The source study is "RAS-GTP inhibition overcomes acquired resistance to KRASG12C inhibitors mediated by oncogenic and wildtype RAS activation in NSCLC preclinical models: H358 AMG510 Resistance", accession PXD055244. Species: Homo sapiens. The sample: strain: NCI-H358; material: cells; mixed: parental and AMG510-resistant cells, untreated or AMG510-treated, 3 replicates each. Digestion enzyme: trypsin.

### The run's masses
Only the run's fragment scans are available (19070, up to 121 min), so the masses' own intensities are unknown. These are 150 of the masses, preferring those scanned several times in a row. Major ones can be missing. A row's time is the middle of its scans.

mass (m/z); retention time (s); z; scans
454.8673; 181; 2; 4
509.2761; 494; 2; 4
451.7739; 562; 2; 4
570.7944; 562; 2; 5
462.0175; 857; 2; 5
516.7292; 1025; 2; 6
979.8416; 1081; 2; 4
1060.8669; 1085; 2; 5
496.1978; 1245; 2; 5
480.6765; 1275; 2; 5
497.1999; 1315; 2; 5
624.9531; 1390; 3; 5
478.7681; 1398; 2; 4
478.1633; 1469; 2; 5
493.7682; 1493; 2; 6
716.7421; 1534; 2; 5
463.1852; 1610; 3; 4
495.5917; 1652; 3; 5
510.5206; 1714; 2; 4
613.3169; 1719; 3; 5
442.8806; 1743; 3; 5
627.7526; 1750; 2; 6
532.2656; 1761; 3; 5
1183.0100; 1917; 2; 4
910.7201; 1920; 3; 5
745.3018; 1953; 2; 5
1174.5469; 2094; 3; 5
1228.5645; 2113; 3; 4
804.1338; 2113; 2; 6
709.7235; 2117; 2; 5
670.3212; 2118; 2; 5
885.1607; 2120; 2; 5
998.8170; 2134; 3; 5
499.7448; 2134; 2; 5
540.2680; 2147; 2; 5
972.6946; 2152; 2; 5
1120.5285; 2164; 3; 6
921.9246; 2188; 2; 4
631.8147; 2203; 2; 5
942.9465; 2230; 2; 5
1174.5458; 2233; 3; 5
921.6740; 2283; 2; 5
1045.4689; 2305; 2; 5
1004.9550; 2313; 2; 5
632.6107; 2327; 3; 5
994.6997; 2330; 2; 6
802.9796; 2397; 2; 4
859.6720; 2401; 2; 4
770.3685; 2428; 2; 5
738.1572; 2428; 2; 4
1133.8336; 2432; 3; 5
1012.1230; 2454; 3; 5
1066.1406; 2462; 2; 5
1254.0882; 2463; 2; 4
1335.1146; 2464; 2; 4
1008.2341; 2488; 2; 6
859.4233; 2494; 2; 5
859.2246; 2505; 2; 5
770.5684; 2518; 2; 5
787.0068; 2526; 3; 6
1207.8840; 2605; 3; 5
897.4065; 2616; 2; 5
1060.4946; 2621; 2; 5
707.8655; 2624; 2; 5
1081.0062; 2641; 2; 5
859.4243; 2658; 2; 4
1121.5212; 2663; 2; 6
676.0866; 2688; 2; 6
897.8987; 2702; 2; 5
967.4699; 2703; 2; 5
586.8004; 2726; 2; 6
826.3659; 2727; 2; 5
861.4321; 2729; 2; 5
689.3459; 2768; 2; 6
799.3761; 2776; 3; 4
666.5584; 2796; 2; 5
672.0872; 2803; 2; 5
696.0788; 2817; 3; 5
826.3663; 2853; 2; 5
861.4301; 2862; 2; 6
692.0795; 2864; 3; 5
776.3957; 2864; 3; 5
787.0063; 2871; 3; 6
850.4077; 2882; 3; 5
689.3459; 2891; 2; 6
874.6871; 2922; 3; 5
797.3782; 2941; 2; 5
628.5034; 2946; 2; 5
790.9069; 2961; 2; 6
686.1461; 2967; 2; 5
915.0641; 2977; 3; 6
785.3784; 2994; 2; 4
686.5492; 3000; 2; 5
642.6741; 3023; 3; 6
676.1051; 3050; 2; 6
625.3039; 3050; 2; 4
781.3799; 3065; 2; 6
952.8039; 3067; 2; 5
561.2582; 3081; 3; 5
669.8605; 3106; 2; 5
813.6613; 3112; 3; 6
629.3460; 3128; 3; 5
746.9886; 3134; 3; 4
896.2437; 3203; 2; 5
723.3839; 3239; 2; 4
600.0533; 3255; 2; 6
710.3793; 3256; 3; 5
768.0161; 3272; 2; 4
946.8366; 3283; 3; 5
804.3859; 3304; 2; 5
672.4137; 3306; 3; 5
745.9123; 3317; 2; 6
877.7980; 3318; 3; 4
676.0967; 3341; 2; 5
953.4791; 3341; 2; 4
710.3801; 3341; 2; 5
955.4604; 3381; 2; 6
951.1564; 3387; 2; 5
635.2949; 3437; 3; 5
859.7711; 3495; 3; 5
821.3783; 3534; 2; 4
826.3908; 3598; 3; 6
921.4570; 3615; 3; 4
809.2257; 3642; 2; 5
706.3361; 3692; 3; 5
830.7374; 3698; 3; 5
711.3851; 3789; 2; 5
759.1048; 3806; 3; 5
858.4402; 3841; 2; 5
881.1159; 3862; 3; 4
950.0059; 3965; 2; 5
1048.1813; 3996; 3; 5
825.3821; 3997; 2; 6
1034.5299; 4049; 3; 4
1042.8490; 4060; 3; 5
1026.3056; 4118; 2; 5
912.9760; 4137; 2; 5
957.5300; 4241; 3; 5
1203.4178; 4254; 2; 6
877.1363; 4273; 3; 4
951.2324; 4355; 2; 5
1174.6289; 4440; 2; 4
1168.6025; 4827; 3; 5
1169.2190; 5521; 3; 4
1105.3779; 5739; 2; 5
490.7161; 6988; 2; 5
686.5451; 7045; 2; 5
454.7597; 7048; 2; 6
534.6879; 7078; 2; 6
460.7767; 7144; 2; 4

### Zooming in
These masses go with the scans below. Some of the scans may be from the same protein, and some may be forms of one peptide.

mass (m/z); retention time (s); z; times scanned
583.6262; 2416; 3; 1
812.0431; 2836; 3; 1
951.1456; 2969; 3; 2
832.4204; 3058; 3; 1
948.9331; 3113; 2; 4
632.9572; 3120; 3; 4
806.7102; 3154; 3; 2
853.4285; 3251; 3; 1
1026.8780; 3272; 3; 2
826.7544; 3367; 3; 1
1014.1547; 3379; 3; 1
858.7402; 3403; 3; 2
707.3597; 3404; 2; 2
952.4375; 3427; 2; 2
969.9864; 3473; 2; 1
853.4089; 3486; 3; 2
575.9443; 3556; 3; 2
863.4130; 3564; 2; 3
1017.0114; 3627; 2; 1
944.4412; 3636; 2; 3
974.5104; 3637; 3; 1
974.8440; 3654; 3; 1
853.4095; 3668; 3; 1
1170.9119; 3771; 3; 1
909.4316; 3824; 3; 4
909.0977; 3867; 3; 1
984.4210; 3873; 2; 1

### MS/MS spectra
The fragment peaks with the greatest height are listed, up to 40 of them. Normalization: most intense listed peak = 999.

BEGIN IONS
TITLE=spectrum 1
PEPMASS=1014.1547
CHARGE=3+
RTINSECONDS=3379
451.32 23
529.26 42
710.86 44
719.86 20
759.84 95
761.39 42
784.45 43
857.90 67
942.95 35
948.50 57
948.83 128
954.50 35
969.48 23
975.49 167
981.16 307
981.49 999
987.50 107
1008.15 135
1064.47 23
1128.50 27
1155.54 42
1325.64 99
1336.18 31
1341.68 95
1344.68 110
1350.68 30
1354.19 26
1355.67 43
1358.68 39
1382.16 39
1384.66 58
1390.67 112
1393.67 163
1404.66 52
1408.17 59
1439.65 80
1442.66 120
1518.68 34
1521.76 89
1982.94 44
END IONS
Sequence: [TMTpro]-ASRRS[Phospho]DSASSEPVGIY[Phospho]QGFEK[TMTpro] as its M+1 isotope, probability 40%; else [TMTpro]-AS[Phospho]RRSDSASSEPVGIY[Phospho]QGFEK[TMTpro] as its M+1 isotope, probability 35%; else [TMTpro]-ASRRSDSAS[Phospho]SEPVGIY[Phospho]QGFEK[TMTpro] as its M+1 isotope, probability 5%
The doubt is over which residue is modified.
Protein: Protein kinase C delta type (PRKCD, Q05655), if the peptide is right
Ions assigned (first sequence): 451.32: y1, 529.26: b6^2+, 710.86: b11-98^2+, 759.84: b11^2+, 761.39: y10^2+, 784.45: y4, 857.90: b13^2+, 942.95: b15^2+, 981.16: prec-98^3+, 981.49: prec-98^3+ isotope, 1008.15: prec-17^3+, 1064.47: b16^2+, 1128.50: b17^2+, 1155.54: y6, 1325.64: y8, 1518.68: b11, 1521.76: y10, 1982.94: y15

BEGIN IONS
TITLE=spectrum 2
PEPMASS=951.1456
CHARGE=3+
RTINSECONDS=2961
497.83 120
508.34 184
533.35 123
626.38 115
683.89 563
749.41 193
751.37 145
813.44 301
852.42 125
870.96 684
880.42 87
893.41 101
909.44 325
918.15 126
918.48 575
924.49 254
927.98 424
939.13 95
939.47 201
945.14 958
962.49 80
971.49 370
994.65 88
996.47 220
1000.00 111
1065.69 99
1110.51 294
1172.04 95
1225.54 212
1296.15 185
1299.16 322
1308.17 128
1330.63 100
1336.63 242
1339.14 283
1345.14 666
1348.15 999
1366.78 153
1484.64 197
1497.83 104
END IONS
Sequence: [TMTpro]-K[TMTpro]TGVAGEDMQDNSGTY[Phospho]GK[TMTpro] as its M+1 isotope, probability 99%
Protein: Protein kinase C delta type (PRKCD, Q05655)
Ions assigned: 497.83: b4^2+, 508.34: y2, 533.35: b5^2+, 626.38: b7^2+, 683.89: b8^2+, 749.41: b9^2+, 751.37: y3, 813.44: b10^2+, 852.42: y4, 870.96: b11^2+, 909.44: y5, 918.15: prec-98^3+, 918.48: prec-98^3+ isotope, 927.98: b12^2+, 945.14: prec-17^3+, 962.49: b13-18^2+, 971.49: b13^2+, 994.65: b4, 996.47: y6, 1000.00: b14^2+, 1065.69: b5, 1110.51: y7, 1172.04: b16^2+, 1225.54: y8, 1366.78: b8, 1484.64: y10, 1497.83: b9

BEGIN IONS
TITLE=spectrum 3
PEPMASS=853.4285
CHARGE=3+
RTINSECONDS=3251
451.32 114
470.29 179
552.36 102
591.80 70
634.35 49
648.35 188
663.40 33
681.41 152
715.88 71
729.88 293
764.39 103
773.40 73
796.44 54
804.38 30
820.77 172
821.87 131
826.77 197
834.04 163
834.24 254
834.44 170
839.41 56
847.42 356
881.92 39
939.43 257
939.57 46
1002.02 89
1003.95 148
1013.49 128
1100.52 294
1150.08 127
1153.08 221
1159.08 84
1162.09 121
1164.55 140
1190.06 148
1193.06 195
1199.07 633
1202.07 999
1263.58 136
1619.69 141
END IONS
Sequence: [TMTpro]-K[TMTpro]SDY[Phospho]LYSC[Carbamidomethyl]GDETK[TMTpro], probability 99%
Protein: Sprouty-related, EVH1 domain-containing protein 1 (SPRED1, Q7Z699)
Ions assigned: 451.32: y1, 470.29: b3^2+, 552.36: y2, 591.80: b4^2+, 648.35: b5^2+, 663.40: y3-18, 681.41: y3, 729.88: b6^2+, 764.39: b7-18^2+, 773.40: b7^2+, 796.44: y4, 820.77: prec-98^3+, 847.42: prec-18^3+, 881.92: b9^2+, 939.43: b10^2+, 939.57: b3, 1003.95: b11^2+, 1013.49: y6, 1100.52: y7, 1263.58: y8, 1619.69: y10

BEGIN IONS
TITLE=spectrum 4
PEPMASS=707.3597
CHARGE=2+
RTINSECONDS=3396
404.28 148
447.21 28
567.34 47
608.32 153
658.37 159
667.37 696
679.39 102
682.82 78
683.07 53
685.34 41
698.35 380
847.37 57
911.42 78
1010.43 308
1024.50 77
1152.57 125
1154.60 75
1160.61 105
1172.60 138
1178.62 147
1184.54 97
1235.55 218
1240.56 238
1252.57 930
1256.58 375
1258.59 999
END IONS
Sequence: [TMTpro]-VYTY[Phospho]IQSR, probability 98%
Protein: Dual specificity tyrosine-phosphorylation-regulated kinase 2 (DYRK2, Q92630) (or a close relative)
Ions assigned: 404.28: b1, 567.34: b2, 658.37: prec-98^2+, 698.35: prec-18^2+, 847.37: y6, 911.42: b4, 1010.43: y7, 1024.50: b5, 1152.57: b6

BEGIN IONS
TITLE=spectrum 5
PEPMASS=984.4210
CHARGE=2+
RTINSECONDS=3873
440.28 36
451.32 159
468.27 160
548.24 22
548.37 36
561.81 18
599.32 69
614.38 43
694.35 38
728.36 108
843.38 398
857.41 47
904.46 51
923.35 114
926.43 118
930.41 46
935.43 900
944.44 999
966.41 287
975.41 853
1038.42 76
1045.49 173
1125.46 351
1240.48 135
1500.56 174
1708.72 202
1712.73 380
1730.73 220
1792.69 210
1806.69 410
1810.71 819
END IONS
Sequence: [TMTpro]-YMEDSTY[Phospho]Y[Phospho]K[TMTpro], probability 85%; else [TMTpro]-YMEDST[Phospho]Y[Phospho]YK[TMTpro], probability 10%; else [TMTpro]-YMEDST[Phospho]YY[Phospho]K[TMTpro], probability 5%
The doubt is over which residue is modified.
Protein: Focal adhesion kinase 1 (PTK2, Q05397)
Ions assigned (first sequence): 440.28: a1, 451.32: y1, 468.27: b1, 599.32: b2, 694.35: y2, 728.36: b3, 843.38: b4, 930.41: b5, 935.43: prec-98^2+, 975.41: prec-18^2+, 1038.42: y4, 1125.46: y5, 1240.48: y6, 1500.56: y8

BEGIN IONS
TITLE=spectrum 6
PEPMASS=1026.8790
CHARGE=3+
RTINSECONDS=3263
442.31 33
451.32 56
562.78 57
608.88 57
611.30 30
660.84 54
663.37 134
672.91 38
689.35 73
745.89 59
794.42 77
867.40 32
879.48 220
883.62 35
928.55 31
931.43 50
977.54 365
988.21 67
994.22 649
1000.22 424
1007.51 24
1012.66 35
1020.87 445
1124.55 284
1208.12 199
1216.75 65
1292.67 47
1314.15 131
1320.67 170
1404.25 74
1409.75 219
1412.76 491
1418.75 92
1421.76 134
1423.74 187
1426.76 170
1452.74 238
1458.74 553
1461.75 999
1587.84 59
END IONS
Sequence: [TMTpro]-RSDSASSEPVGIY[Phospho]QGFEK[TMTpro]K[TMTpro] as its M+1 isotope, probability 99%
Protein: Protein kinase C delta type (PRKCD, Q05655)
Ions assigned: 442.31: y2^2+, 451.32: y1, 562.78: b8^2+, 608.88: y5^2+, 611.30: b9^2+, 660.84: b10^2+, 663.37: b3, 672.91: y6^2+, 689.35: b11^2+, 745.89: b12^2+, 794.42: y7^2+, 867.40: b13^2+, 879.48: y9^2+, 883.62: y2, 931.43: b14^2+, 977.54: y11^2+, 1012.66: y3, 1020.87: prec-17^3+, 1124.55: b8, 1208.12: y16^2+, 1216.75: y5, 1292.67: a10, 1314.15: b18^2+, 1320.67: b10, 1587.84: y7

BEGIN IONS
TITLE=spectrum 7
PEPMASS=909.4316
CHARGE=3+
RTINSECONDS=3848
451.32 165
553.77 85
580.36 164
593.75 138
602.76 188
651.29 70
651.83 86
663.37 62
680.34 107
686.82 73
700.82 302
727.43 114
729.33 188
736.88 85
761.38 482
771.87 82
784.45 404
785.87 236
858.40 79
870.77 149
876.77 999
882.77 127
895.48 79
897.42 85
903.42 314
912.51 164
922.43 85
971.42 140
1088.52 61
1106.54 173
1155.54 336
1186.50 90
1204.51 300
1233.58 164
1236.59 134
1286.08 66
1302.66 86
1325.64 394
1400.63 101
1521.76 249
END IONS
Sequence: [TMTpro]-RSDSAS[Phospho]SEPVGIY[Phospho]QGFEK[TMTpro] as its M+1 isotope, probability 55%; else [TMTpro]-RSDS[Phospho]ASSEPVGIY[Phospho]QGFEK[TMTpro] as its M+1 isotope, probability 30%; else [TMTpro]-RSDSASS[Phospho]EPVGIY[Phospho]QGFEK[TMTpro] as its M+1 isotope, probability 10%
The doubt is over which residue is modified.
Protein: Protein kinase C delta type (PRKCD, Q05655)
Ions assigned (first sequence): 451.32: y1, 553.77: b8-98^2+, 580.36: y2, 593.75: b8-18^2+, 602.76: b8^2+, 651.29: b9^2+, 651.83: b10-98^2+, 663.37: b3, 680.34: b11-98^2+, 700.82: b10^2+, 727.43: y3, 729.33: b11^2+, 736.88: b12-98^2+, 761.38: y10^2+, 784.45: y4, 785.87: b12^2+, 858.40: b13-98^2+, 895.48: y5-17, 903.42: prec-17^3+, 912.51: y5, 922.43: b14-98^2+, 971.42: b14^2+, 1106.54: b8-98, 1155.54: y6, 1186.50: b8-18, 1204.51: b8, 1302.66: b10-98, 1325.64: y8, 1400.63: b10, 1521.76: y10

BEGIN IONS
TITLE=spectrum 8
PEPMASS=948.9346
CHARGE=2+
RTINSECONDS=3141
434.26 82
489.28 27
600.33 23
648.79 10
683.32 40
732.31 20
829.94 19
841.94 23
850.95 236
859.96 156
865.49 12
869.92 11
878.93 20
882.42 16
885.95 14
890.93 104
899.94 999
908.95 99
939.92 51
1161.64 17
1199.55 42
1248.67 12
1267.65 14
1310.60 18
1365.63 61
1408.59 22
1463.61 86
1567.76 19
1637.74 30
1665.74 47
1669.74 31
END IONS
Sequence: [TMTpro]-EPS[Phospho]PVRY[Phospho]DNLSR, probability 90%
Protein: Palmitoyltransferase ZDHHC5 (ZDHHC5, Q9C0B5) (or a close relative)
Ions assigned: 434.26: b1, 489.28: y4, 600.33: b3-98, 683.32: y11-98^2+, 732.31: y11^2+, 899.94: prec-98^2+, 939.92: prec-18^2+, 1199.55: y9, 1310.60: b8-98, 1365.63: y11-98, 1408.59: b8, 1463.61: y11

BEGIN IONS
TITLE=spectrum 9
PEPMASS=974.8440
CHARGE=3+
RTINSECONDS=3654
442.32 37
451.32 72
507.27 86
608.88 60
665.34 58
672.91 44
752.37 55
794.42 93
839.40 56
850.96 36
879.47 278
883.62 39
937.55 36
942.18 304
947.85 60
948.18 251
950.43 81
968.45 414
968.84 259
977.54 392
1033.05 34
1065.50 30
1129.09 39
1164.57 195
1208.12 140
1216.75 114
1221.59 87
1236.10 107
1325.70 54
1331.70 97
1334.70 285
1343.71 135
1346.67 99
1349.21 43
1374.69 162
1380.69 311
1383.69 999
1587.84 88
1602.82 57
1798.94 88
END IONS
Sequence: [TMTpro]-SDSASSEPVGIY[Phospho]QGFEK[TMTpro]K[TMTpro] as its M+1 isotope, probability 99%
Protein: Protein kinase C delta type (PRKCD, Q05655)
Ions assigned: 442.32: y2^2+, 451.32: y1, 507.27: b2, 608.88: y5^2+, 665.34: b4, 672.91: y6^2+, 752.37: b5, 794.42: y7^2+, 839.40: b6, 850.96: y8^2+, 879.47: y9^2+, 883.62: y2, 950.43: b7-18, 968.45: b7, 968.84: prec-17^3+, 977.54: y11^2+, 1033.05: y12-18^2+, 1065.50: b8, 1129.09: y14^2+, 1164.57: b9, 1208.12: y16^2+, 1216.75: y5, 1221.59: b10, 1236.10: b17^2+, 1587.84: y7

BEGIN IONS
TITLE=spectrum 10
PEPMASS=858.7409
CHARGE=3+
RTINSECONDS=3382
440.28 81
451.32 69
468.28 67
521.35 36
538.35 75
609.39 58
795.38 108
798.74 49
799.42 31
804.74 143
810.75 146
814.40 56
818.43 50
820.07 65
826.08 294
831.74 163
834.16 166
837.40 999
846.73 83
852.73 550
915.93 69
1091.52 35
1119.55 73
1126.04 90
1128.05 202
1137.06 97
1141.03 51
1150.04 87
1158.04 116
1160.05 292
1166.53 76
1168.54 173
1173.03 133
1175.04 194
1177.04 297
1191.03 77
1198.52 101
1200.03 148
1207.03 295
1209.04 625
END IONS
Sequence: [TMTpro]-YM[Oxidation]EDSTY[Phospho]Y[Phospho]K[TMTpro]ASK[TMTpro], probability 50%; else [TMTpro]-YM[Oxidation]EDS[Phospho]TY[Phospho]YK[TMTpro]ASK[TMTpro], probability 10%; else [TMTpro]-YM[Oxidation]EDS[Phospho]TYY[Phospho]K[TMTpro]ASK[TMTpro], probability 10%; else [TMTpro]-YM[Oxidation]EDST[Phospho]Y[Phospho]YK[TMTpro]ASK[TMTpro], probability 10%
The doubt is over which residue is modified.
Protein: Focal adhesion kinase 1 (PTK2, Q05397), if the peptide is right
Ions assigned (first sequence): 440.28: a1, 451.32: y1, 468.28: b1, 521.35: y4^2+, 538.35: y2, 609.39: y3, 795.38: b4-64, 826.08: prec-98^3+, 837.40: prec-64^3+, 852.73: prec-18^3+, 915.93: y9^2+

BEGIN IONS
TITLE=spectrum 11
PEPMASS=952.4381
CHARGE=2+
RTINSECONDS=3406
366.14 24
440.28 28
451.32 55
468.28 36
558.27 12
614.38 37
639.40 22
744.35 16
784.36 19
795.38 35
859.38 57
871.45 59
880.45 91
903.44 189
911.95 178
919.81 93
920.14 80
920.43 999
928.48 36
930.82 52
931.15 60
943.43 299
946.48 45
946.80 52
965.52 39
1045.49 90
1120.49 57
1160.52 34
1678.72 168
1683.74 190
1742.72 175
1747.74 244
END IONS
Sequence: [TMTpro]-YM[Oxidation]EDSTY[Phospho]YK[TMTpro], probability 90%
Protein: Focal adhesion kinase 1 (PTK2, Q05397)
Ions assigned: 440.28: a1, 451.32: y1, 468.28: b1, 614.38: y2, 744.35: b3, 795.38: b4-64, 859.38: b4, 903.44: prec-98^2+, 920.43: prec-64^2+, 943.43: prec-18^2+, 1045.49: y5, 1160.52: y6

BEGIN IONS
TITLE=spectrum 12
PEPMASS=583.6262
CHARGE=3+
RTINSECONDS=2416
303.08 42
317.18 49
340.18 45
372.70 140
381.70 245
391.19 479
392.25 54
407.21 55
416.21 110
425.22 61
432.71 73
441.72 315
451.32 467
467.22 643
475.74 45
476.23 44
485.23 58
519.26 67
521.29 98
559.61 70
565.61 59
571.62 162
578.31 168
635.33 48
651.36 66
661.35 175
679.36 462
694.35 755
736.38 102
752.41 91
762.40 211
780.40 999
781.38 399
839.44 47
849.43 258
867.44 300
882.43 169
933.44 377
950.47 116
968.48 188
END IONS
Sequence: [TMTpro]-SEGTTSTSY[Phospho]K[TMTpro], probability 99%
Protein: Palmitoyltransferase ZDHHC5 (ZDHHC5, Q9C0B5)
Ions assigned: 391.19: y3^2+, 392.25: b1, 432.71: y4-18^2+, 441.72: y4^2+, 451.32: y1, 476.23: y5-18^2+, 485.23: y5^2+, 521.29: b2, 578.31: b3, 651.36: a4, 661.35: b4-18, 679.36: b4, 694.35: y2, 752.41: a5, 762.40: b5-18, 780.40: b5, 781.38: y3, 839.44: a6, 849.43: b6-18, 867.44: b6, 882.43: y4, 950.47: b7-18, 968.48: b7

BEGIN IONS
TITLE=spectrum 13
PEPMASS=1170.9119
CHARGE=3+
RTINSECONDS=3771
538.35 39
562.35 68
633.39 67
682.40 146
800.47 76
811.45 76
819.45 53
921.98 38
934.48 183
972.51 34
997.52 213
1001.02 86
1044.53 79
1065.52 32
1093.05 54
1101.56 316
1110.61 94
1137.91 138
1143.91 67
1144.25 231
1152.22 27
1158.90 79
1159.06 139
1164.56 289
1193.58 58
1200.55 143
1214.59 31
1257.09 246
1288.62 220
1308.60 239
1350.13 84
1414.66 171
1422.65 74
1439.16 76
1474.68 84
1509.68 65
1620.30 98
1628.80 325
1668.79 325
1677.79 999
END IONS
Sequence: [TMTpro]-TGVAGEDMQDNSGTY[Phospho]GK[TMTpro]IWEGSSK[TMTpro] as its M+1 isotope, probability 99%
Protein: Protein kinase C delta type (PRKCD, Q05655)
Ions assigned: 538.35: y2, 562.35: b3, 633.39: b4, 682.40: y4, 800.47: y9^2+, 811.45: y5, 819.45: b6, 921.98: y10^2+, 934.48: b7, 972.51: y11^2+, 997.52: y6, 1001.02: y12^2+, 1044.53: y13^2+, 1065.52: b8, 1093.05: y14-17^2+, 1101.56: y14^2+, 1110.61: y7, 1137.91: prec-98^3+, 1159.06: y15^2+, 1164.56: prec-18^3+, 1193.58: b9, 1200.55: b17^2+, 1214.59: y16-17^2+, 1257.09: b18^2+, 1288.62: y17^2+, 1308.60: b10, 1350.13: b19^2+, 1414.66: b20^2+, 1422.65: b11, 1439.16: y20^2+, 1474.68: y21^2+, 1509.68: b12

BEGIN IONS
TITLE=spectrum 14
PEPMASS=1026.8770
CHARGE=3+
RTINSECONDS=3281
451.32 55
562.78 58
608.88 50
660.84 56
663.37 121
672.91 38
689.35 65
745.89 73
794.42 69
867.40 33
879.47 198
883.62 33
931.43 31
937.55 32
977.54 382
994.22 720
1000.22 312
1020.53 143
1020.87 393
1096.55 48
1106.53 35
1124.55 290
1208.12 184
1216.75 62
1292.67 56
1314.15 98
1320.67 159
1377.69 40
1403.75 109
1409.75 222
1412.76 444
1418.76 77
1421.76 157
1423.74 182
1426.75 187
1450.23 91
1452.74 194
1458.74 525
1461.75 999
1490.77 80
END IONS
Sequence: [TMTpro]-RSDSASSEPVGIY[Phospho]QGFEK[TMTpro]K[TMTpro] as its M+1 isotope, probability 99%
Protein: Protein kinase C delta type (PRKCD, Q05655)
Ions assigned: 451.32: y1, 562.78: b8^2+, 608.88: y5^2+, 660.84: b10^2+, 663.37: b3, 672.91: y6^2+, 689.35: b11^2+, 745.89: b12^2+, 794.42: y7^2+, 867.40: b13^2+, 879.47: y9^2+, 883.62: y2, 931.43: b14^2+, 977.54: y11^2+, 1020.53: prec-18^3+, 1020.87: prec-17^3+, 1096.55: a8, 1106.53: b8-18, 1124.55: b8, 1208.12: y16^2+, 1216.75: y5, 1292.67: a10, 1314.15: b18^2+, 1320.67: b10, 1377.69: b11, 1490.77: b12

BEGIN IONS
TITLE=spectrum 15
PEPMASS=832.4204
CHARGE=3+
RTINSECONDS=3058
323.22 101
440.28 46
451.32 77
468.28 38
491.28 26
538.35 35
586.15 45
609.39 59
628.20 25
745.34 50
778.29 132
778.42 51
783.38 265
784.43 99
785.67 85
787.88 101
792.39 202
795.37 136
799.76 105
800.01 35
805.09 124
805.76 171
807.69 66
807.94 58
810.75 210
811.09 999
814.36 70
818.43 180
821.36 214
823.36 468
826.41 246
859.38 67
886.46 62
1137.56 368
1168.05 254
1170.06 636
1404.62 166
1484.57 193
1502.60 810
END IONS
Sequence: [TMTpro]-YM[Oxidation]EDSTY[Phospho]YK[TMTpro]ASK[TMTpro] as its M+1 isotope, probability 45%; else [TMTpro]-YM[Oxidation]EDSTYY[Phospho]K[TMTpro]ASK[TMTpro] as its M+1 isotope, probability 25%
The doubt is over which residue is modified.
Protein: Focal adhesion kinase 1 (PTK2, Q05397), if the peptide is right
Ions assigned (first sequence): 440.28: a1, 451.32: y1, 468.28: b1, 538.35: y2, 609.39: y3, 810.75: prec-64^3+, 811.09: prec-64^3+ isotope, 818.43: y8^2+, 826.41: prec-17^3+, 859.38: b4

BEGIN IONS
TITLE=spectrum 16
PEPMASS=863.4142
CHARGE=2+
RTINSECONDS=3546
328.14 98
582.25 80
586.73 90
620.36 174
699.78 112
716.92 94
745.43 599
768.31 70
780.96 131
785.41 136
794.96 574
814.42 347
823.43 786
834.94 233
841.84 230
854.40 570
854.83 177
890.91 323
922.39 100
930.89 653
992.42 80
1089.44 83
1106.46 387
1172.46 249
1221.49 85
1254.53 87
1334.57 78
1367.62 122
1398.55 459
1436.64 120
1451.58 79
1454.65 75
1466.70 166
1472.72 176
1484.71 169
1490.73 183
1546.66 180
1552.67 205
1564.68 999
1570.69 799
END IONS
Sequence: [TMTpro]-SLDNGGYY[Phospho]ISPR, probability 55%; else [TMTpro]-SLDNGGY[Phospho]YISPR, probability 40%
The doubt is over which residue is modified.
Protein: Tyrosine-protein kinase Lyn (LYN, P07948)
Ions assigned (first sequence): 620.36: b3, 814.42: prec-98^2+, 854.40: prec-18^2+, 992.42: y8, 1089.44: y9-17, 1106.46: y9, 1221.49: y10, 1254.53: b8, 1334.57: y11, 1367.62: b9, 1436.64: b10-18, 1454.65: b10

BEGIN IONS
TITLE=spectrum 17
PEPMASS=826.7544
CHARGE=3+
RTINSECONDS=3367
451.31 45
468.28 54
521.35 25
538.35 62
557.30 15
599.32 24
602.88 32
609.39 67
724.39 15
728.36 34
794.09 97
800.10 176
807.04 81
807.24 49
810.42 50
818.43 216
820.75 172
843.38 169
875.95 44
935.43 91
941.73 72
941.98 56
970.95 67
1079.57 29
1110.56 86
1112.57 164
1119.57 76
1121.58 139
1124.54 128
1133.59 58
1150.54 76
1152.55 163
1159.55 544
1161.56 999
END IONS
Relative to scan 5, the neutral mass is about 510.41 Da heavier. Shared peaks include scan 5's b1, b2, b3, b4 and y1.
Sequence: [TMTpro]-YMEDSTY[Phospho]YK[TMTpro]ASK[TMTpro], probability 90%; else [TMTpro]-YMEDSTYY[Phospho]K[TMTpro]ASK[TMTpro], probability 10%
The doubt is over which residue is modified.
Protein: Focal adhesion kinase 1 (PTK2, Q05397)
Ions assigned (first sequence): 451.31: y1, 468.28: b1, 521.35: y4^2+, 538.35: y2, 599.32: b2, 602.88: y5^2+, 609.39: y3, 724.39: y6^2+, 728.36: b3, 794.09: prec-98^3+, 818.43: y8^2+, 820.75: prec-18^3+, 843.38: b4, 875.95: y9^2+, 935.43: b9^2+, 970.95: b10^2+

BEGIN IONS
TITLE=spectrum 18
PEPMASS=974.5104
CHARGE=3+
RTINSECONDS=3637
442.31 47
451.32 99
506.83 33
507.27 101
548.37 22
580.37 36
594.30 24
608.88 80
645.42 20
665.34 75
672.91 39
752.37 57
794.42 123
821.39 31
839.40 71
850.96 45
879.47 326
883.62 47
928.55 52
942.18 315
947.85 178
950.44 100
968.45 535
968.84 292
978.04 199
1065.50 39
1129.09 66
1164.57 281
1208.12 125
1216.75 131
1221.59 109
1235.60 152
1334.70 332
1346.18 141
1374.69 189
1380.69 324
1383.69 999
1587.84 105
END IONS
Sequence: [TMTpro]-SDSASSEPVGIY[Phospho]QGFEK[TMTpro]K[TMTpro], probability 99%
Protein: Protein kinase C delta type (PRKCD, Q05655)
Ions assigned: 442.31: y2^2+, 451.32: y1, 506.83: y3^2+, 507.27: b2, 580.37: y4^2+, 594.30: b3, 608.88: y5^2+, 665.34: b4, 672.91: y6^2+, 752.37: b5, 794.42: y7^2+, 821.39: b6-18, 839.40: b6, 850.96: y8^2+, 879.47: y9^2+, 883.62: y2, 950.44: b7-18, 968.45: b7, 968.84: prec-17^3+, 1065.50: b8, 1129.09: y14^2+, 1164.57: b9, 1208.12: y16^2+, 1216.75: y5, 1221.59: b10, 1587.84: y7

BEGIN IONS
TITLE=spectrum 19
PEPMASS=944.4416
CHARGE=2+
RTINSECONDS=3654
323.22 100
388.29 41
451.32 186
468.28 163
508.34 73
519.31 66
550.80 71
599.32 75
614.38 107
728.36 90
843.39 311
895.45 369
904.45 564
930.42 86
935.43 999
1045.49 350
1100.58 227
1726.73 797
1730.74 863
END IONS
Compared with scan 5, this peptide measures about 79.96 Da lighter. Recurring here: scan 5's b1, b2, b3, b4, b5 and y1. Moved by the same mass: that scan's y2 to 614.38, y5 to 1045.49.
Sequence: [TMTpro]-YMEDSTY[Phospho]YK[TMTpro], probability 90%; else [TMTpro]-YMEDST[Phospho]YYK[TMTpro], probability 5%
The doubt is over which residue is modified.
Protein: Focal adhesion kinase 1 (PTK2, Q05397)
Ions assigned (first sequence): 451.32: y1, 468.28: b1, 599.32: b2, 614.38: y2, 728.36: b3, 843.39: b4, 895.45: prec-98^2+, 930.42: b5, 935.43: prec-18^2+, 1045.49: y5

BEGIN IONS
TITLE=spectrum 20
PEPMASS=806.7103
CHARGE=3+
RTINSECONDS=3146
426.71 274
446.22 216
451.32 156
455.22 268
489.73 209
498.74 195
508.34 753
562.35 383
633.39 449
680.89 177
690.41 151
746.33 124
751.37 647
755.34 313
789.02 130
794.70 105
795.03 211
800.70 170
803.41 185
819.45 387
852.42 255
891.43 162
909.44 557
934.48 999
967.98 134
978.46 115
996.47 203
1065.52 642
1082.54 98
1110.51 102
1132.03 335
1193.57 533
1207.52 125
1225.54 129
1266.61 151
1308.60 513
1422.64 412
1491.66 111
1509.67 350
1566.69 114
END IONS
Sequence: [TMTpro]-TGVAGEDMQDNSGTY[Phospho]GK[TMTpro], probability 99%
Protein: Protein kinase C delta type (PRKCD, Q05655)
Ions assigned: 426.71: y4^2+, 446.22: y5-18^2+, 451.32: y1, 455.22: y5^2+, 489.73: y6-18^2+, 498.74: y6^2+, 508.34: y2, 562.35: b3, 633.39: b4, 690.41: b5, 751.37: y3, 800.70: prec-18^3+, 819.45: b6, 852.42: y4, 891.43: y5-18, 909.44: y5, 934.48: b7, 978.46: y6-18, 996.47: y6, 1065.52: b8, 1110.51: y7, 1193.57: b9, 1207.52: y8-18, 1225.54: y8, 1308.60: b10, 1422.64: b11, 1491.66: b12-18, 1509.67: b12, 1566.69: b13

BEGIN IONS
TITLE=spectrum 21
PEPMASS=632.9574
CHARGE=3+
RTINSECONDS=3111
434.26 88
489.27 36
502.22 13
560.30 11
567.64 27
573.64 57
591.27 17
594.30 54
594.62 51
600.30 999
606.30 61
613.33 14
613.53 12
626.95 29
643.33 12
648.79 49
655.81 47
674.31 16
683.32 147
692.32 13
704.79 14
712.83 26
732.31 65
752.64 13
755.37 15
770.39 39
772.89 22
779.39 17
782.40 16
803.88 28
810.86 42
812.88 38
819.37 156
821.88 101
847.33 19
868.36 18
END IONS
Same neutral mass as scan 8, in a different charge state. Recurring here: that scan's b1, y4 and y11^2+.
Sequence: [TMTpro]-EPS[Phospho]PVRY[Phospho]DNLSR, probability 99%
Protein: Palmitoyltransferase ZDHHC5 (ZDHHC5, Q9C0B5) (or a close relative)
Ions assigned: 434.26: b1, 489.27: y4, 502.22: y7^2+, 591.27: y9-18^2+, 600.30: prec-98^3+, 626.95: prec-18^3+, 655.81: b8-98^2+, 683.32: y11-98^2+, 704.79: b8^2+, 712.83: b9-98^2+, 732.31: y11^2+, 847.33: y6

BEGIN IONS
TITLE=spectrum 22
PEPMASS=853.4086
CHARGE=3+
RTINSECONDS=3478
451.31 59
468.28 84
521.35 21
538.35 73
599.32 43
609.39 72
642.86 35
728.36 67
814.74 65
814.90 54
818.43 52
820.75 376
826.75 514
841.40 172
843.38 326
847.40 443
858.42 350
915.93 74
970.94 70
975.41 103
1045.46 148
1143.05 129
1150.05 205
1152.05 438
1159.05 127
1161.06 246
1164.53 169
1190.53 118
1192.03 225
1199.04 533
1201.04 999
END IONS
Compared with scan 17, the neutral mass is about 79.96 Da heavier. Recurring here: scan 17's b1, b2, b3, b4, y1, y2, y3 and y4^2+. Shifted by that mass, divided by the ion's charge: scan 17's b9^2+ to 975.41, y5^2+ to 642.86, y8^2+ to 858.42, y9^2+ to 915.93.
Sequence: [TMTpro]-YMEDSTY[Phospho]Y[Phospho]K[TMTpro]ASK[TMTpro], probability 90%
Protein: Focal adhesion kinase 1 (PTK2, Q05397)
Ions assigned: 451.31: y1, 468.28: b1, 521.35: y4^2+, 538.35: y2, 599.32: b2, 609.39: y3, 642.86: y5^2+, 728.36: b3, 814.90: y7^2+, 820.75: prec-98^3+, 843.38: b4, 847.40: prec-18^3+, 858.42: y8^2+, 915.93: y9^2+, 975.41: b9^2+

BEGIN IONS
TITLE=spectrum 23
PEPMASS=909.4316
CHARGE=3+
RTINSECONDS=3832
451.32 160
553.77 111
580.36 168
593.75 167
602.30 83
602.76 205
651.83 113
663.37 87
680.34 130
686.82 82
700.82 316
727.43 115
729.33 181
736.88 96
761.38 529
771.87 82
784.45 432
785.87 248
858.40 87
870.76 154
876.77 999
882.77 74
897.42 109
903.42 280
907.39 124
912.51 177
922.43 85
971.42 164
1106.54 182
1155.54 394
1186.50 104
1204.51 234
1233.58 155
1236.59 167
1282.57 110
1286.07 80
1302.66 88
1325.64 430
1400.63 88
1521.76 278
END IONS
Sequence: [TMTpro]-RSDSAS[Phospho]SEPVGIY[Phospho]QGFEK[TMTpro] as its M+1 isotope, probability 55%; else [TMTpro]-RSDS[Phospho]ASSEPVGIY[Phospho]QGFEK[TMTpro] as its M+1 isotope, probability 30%; else [TMTpro]-RSDSASS[Phospho]EPVGIY[Phospho]QGFEK[TMTpro] as its M+1 isotope, probability 10%
The doubt is over which residue is modified.
Protein: Protein kinase C delta type (PRKCD, Q05655)
Ions assigned (first sequence): 451.32: y1, 553.77: b8-98^2+, 580.36: y2, 593.75: b8-18^2+, 602.30: b9-98^2+, 602.76: b8^2+, 651.83: b10-98^2+, 663.37: b3, 680.34: b11-98^2+, 700.82: b10^2+, 727.43: y3, 729.33: b11^2+, 736.88: b12-98^2+, 761.38: y10^2+, 784.45: y4, 785.87: b12^2+, 858.40: b13-98^2+, 903.42: prec-17^3+, 907.39: b13^2+, 912.51: y5, 922.43: b14-98^2+, 971.42: b14^2+, 1106.54: b8-98, 1155.54: y6, 1186.50: b8-18, 1204.51: b8, 1302.66: b10-98, 1325.64: y8, 1400.63: b10, 1521.76: y10

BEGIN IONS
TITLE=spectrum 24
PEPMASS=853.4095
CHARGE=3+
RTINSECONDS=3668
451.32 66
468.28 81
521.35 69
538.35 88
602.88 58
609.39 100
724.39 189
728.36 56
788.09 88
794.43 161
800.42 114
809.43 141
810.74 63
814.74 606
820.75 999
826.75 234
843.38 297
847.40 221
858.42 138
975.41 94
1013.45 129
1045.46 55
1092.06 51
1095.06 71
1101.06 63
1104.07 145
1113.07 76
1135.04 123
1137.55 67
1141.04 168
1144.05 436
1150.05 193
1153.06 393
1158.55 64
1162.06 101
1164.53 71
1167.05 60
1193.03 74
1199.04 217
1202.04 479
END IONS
Sequence: [TMTpro]-YMEDST[Phospho]Y[Phospho]YK[TMTpro]ASK[TMTpro], probability 45%; else [TMTpro]-YMEDS[Phospho]TY[Phospho]YK[TMTpro]ASK[TMTpro], probability 25%; else [TMTpro]-YMEDST[Phospho]YY[Phospho]K[TMTpro]ASK[TMTpro], probability 20%; else [TMTpro]-YMEDS[Phospho]TYY[Phospho]K[TMTpro]ASK[TMTpro], probability 10%
The doubt is over which residue is modified.
Protein: Focal adhesion kinase 1 (PTK2, Q05397)
Ions assigned (first sequence): 451.32: y1, 468.28: b1, 521.35: y4^2+, 538.35: y2, 602.88: y5^2+, 609.39: y3, 724.39: y6^2+, 728.36: b3, 809.43: y8-98^2+, 820.75: prec-98^3+, 843.38: b4, 847.40: prec-18^3+, 858.42: y8^2+, 975.41: b9^2+, 1013.45: b6-98

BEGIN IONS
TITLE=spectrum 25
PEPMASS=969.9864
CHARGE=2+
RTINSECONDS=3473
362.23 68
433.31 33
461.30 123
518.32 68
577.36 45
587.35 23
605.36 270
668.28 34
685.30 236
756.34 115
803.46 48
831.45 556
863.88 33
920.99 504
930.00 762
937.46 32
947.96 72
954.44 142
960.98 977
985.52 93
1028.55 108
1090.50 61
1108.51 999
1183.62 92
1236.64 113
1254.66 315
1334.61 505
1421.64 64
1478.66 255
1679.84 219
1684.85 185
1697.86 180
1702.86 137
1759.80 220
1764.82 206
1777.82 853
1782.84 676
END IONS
Sequence: [TMTpro]-GVGSPEPGPTAPY[Phospho]LGR, probability 99%
Protein: Palmitoyltransferase ZDHHC5 (ZDHHC5, Q9C0B5)
Ions assigned: 362.23: b1, 433.31: a2, 461.30: b2, 518.32: b3, 577.36: a4, 587.35: b4-18, 605.36: b4, 668.28: y5-17, 685.30: y5, 756.34: y6, 803.46: a6, 831.45: b6, 920.99: prec-98^2+, 954.44: y8, 960.98: prec-18^2+, 985.52: b8, 1090.50: y10-18, 1108.51: y10, 1183.62: b10, 1236.64: b11-18, 1254.66: b11, 1334.61: y12, 1421.64: y13, 1478.66: y14

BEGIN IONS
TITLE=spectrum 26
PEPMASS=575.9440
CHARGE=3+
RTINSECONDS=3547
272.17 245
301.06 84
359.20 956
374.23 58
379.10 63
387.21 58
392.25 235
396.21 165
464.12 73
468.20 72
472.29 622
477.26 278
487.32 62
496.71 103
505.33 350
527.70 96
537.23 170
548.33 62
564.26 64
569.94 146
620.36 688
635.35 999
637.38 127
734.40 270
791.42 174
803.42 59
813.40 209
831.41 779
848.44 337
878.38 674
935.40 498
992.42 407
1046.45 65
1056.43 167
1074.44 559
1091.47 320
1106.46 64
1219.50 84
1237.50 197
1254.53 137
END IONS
Sequence: [TMTpro]-SLDNGGY[Phospho]YISPR, probability 99%
Protein: Tyrosine-protein kinase Lyn (LYN, P07948)
Ions assigned: 272.17: y2, 301.06: int GY[Phospho], 359.20: y3, 392.25: b1, 464.12: int GY[Phospho]Y, 468.20: y7^2+, 472.29: y4, 487.32: b2-18, 496.71: y8^2+, 505.33: b2, 569.94: prec-18^3+, 620.36: b3, 635.35: y5, 734.40: b4, 791.42: b5, 831.41: b6-17, 848.44: b6, 878.38: y6, 935.40: y7, 992.42: y8, 1074.44: b7-17, 1091.47: b7, 1106.46: y9, 1237.50: b8-17, 1254.53: b8

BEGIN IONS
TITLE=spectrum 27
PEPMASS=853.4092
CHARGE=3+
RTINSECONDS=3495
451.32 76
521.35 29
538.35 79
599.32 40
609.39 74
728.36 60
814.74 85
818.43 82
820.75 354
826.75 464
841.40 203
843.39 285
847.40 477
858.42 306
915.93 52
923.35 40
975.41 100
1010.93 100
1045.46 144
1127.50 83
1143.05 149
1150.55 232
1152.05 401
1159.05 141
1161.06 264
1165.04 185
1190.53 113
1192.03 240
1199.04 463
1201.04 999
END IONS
The same precursor as scan 22 and at about the same time. Recurring here: scan 22's b4, b9^2+, y1, y2, y3, y4^2+, y8^2+ and y9^2+.
Sequence: [TMTpro]-YMEDSTY[Phospho]Y[Phospho]K[TMTpro]ASK[TMTpro], probability 85%
Protein: Focal adhesion kinase 1 (PTK2, Q05397)
Ions assigned: 451.32: y1, 521.35: y4^2+, 538.35: y2, 599.32: b2, 609.39: y3, 728.36: b3, 820.75: prec-98^3+, 843.39: b4, 847.40: prec-18^3+, 858.42: y8^2+, 915.93: y9^2+, 975.41: b9^2+, 1010.93: b10^2+

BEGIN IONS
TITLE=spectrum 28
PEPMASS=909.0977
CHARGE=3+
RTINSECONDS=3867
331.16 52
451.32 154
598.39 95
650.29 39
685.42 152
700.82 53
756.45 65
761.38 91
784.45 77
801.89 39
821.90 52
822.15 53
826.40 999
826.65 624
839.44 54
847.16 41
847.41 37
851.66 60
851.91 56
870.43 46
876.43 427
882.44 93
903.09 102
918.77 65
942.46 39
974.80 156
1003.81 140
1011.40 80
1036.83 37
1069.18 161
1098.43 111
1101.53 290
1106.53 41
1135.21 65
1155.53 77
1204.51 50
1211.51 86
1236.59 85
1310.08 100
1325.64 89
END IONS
Sequence: [TMTpro]-RSDSAS[Phospho]SEPVGIY[Phospho]QGFEK[TMTpro], probability 35%; else [TMTpro]-RSDSASS[Phospho]EPVGIY[Phospho]QGFEK[TMTpro], probability 25%; else [TMTpro]-RSDS[Phospho]ASSEPVGIY[Phospho]QGFEK[TMTpro], probability 15%; else [TMTpro]-RS[Phospho]DSASSEPVGIY[Phospho]QGFEK[TMTpro], probability 10%
The doubt is over which residue is modified.
Protein: Protein kinase C delta type (PRKCD, Q05655)
Ions assigned (first sequence): 451.32: y1, 700.82: b10^2+, 761.38: y10^2+, 784.45: y4, 876.43: prec-98^3+, 903.09: prec-18^3+, 1106.53: b8-98, 1155.53: y6, 1204.51: b8, 1325.64: y8

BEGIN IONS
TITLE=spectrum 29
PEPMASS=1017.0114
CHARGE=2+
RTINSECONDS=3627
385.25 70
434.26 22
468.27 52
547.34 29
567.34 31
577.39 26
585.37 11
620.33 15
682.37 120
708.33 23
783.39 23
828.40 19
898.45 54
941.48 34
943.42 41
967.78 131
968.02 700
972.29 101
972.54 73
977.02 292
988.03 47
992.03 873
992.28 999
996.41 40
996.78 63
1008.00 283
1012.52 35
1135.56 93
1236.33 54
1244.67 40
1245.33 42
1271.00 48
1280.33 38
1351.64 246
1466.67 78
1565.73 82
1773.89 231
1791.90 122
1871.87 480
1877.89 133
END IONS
Sequence: [TMTpro]-YVDSEGHLY[Phospho]TVPIR, probability 99%
Protein: Caveolin-1 (CAV1, Q03135)
Ions assigned: 385.25: y3, 468.27: b1, 567.34: b2, 585.37: y5, 682.37: b3, 828.40: y6, 898.45: b5, 941.48: y7, 968.02: prec-98^2+, 1008.00: prec-18^2+, 1135.56: y9, 1351.64: y11, 1466.67: y12, 1565.73: y13

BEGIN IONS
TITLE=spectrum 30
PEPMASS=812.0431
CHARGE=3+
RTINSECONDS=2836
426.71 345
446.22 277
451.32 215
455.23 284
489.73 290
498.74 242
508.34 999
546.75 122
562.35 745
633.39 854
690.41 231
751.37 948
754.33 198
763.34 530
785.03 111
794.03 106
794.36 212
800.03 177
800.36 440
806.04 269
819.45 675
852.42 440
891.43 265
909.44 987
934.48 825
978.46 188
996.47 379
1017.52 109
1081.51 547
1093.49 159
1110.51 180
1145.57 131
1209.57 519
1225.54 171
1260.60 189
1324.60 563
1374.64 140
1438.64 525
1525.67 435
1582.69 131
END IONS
Compared with scan 20, the neutral mass is about 16.00 Da heavier. The peaks in common include scan 20's y4, y4^2+, y5, y5^2+, y6, y6^2+, y7 and y8. Moved by the same mass: scan 20's b8 to 1081.51, b9 to 1209.57, b10 to 1324.60, b11 to 1438.64, b12 to 1525.67.
Sequence: [TMTpro]-TGVAGEDM[Oxidation]QDNSGTY[Phospho]GK[TMTpro], probability 99%
Protein: Protein kinase C delta type (PRKCD, Q05655)
Ions assigned: 426.71: y4^2+, 446.22: y5-18^2+, 451.32: y1, 455.23: y5^2+, 489.73: y6-18^2+, 498.74: y6^2+, 508.34: y2, 546.75: y7-18^2+, 562.35: b3, 633.39: b4, 690.41: b5, 751.37: y3, 806.04: prec-18^3+, 819.45: b6, 852.42: y4, 891.43: y5-18, 909.44: y5, 934.48: b7, 978.46: y6-18, 996.47: y6, 1017.52: b8-64, 1081.51: b8, 1093.49: y7-17, 1110.51: y7, 1145.57: b9-64, 1209.57: b9, 1225.54: y8, 1260.60: b10-64, 1324.60: b10, 1374.64: b11-64, 1438.64: b11, 1525.67: b12, 1582.69: b13

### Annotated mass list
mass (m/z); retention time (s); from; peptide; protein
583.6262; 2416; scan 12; [TMTpro]-SEGTTSTSY[Phospho]K[TMTpro]; ZDHHC5
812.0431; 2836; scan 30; [TMTpro]-TGVAGEDM[Oxidation]QDNSGTY[Phospho]GK[TMTpro]; PRKCD
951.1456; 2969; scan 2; [TMTpro]-K[TMTpro]TGVAGEDMQDNSGTY[Phospho]GK[TMTpro] as its M+1 isotope; PRKCD
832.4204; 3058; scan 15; [TMTpro]-YM[Oxidation]EDSTY[Phospho]YK[TMTpro]ASK[TMTpro] as its M+1 isotope (only a guess); PTK2, if the peptide is right
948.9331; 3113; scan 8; [TMTpro]-EPS[Phospho]PVRY[Phospho]DNLSR; ZDHHC5 (or a close relative)
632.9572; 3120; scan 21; [TMTpro]-EPS[Phospho]PVRY[Phospho]DNLSR; ZDHHC5 (or a close relative)
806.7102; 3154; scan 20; [TMTpro]-TGVAGEDMQDNSGTY[Phospho]GK[TMTpro]; PRKCD
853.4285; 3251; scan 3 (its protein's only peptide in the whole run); [TMTpro]-K[TMTpro]SDY[Phospho]LYSC[Carbamidomethyl]GDETK[TMTpro]; SPRED1 (rests on one peptide)
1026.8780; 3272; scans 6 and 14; [TMTpro]-RSDSASSEPVGIY[Phospho]QGFEK[TMTpro]K[TMTpro] as its M+1 isotope; PRKCD
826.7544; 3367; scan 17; [TMTpro]-YMEDSTY[Phospho]YK[TMTpro]ASK[TMTpro] (site uncertain); PTK2
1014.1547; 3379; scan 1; [TMTpro]-ASRRS[Phospho]DSASSEPVGIY[Phospho]QGFEK[TMTpro] as its M+1 isotope (only a guess); PRKCD, if the peptide is right
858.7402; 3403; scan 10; [TMTpro]-YM[Oxidation]EDSTY[Phospho]Y[Phospho]K[TMTpro]ASK[TMTpro] (uncertain); PTK2, if the peptide is right
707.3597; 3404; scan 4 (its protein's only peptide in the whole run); [TMTpro]-VYTY[Phospho]IQSR; DYRK2 (or a close relative) (rests on one peptide)
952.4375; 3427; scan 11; [TMTpro]-YM[Oxidation]EDSTY[Phospho]YK[TMTpro]; PTK2
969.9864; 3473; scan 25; [TMTpro]-GVGSPEPGPTAPY[Phospho]LGR; ZDHHC5
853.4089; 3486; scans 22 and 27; [TMTpro]-YMEDSTY[Phospho]Y[Phospho]K[TMTpro]ASK[TMTpro]; PTK2
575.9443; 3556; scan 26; [TMTpro]-SLDNGGY[Phospho]YISPR; LYN
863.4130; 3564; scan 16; [TMTpro]-SLDNGGYY[Phospho]ISPR (site uncertain); LYN
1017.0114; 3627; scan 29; [TMTpro]-YVDSEGHLY[Phospho]TVPIR; CAV1
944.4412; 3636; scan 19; [TMTpro]-YMEDSTY[Phospho]YK[TMTpro] (site uncertain); PTK2
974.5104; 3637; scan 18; [TMTpro]-SDSASSEPVGIY[Phospho]QGFEK[TMTpro]K[TMTpro]; PRKCD
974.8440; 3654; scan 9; [TMTpro]-SDSASSEPVGIY[Phospho]QGFEK[TMTpro]K[TMTpro] as its M+1 isotope; PRKCD
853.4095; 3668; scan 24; [TMTpro]-YMEDST[Phospho]Y[Phospho]YK[TMTpro]ASK[TMTpro] (site uncertain); PTK2
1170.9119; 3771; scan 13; [TMTpro]-TGVAGEDMQDNSGTY[Phospho]GK[TMTpro]IWEGSSK[TMTpro] as its M+1 isotope; PRKCD
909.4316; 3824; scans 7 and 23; [TMTpro]-RSDSAS[Phospho]SEPVGIY[Phospho]QGFEK[TMTpro] as its M+1 isotope (site uncertain); PRKCD
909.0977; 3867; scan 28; [TMTpro]-RSDSAS[Phospho]SEPVGIY[Phospho]QGFEK[TMTpro] (site uncertain); PRKCD
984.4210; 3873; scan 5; [TMTpro]-YMEDSTY[Phospho]Y[Phospho]K[TMTpro] (site uncertain); PTK2

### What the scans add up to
- Scans 2, 6, 7, 9, 13, 14, 18, 20, 23, 28 and 30: 6 peptides of Protein kinase C delta type (PRKCD, Q05655). These scans cover residues 301-343 of its 676 residues. Scan 1 may belong here too.
- Scans 5, 11, 17, 19, 22, 24 and 27: 2 peptides of Focal adhesion kinase 1 (PTK2, Q05397). These scans cover residues 570-581 of its 1052 residues. Scans 10 and 15 may belong here too.
- Scans 8, 12, 21 and 25: 3 peptides of Palmitoyltransferase ZDHHC5 (ZDHHC5, Q9C0B5). These scans cover residues 448-457, 527-538 and 618-633 of its 715 residues. 1 of the peptides could also come from a close relative.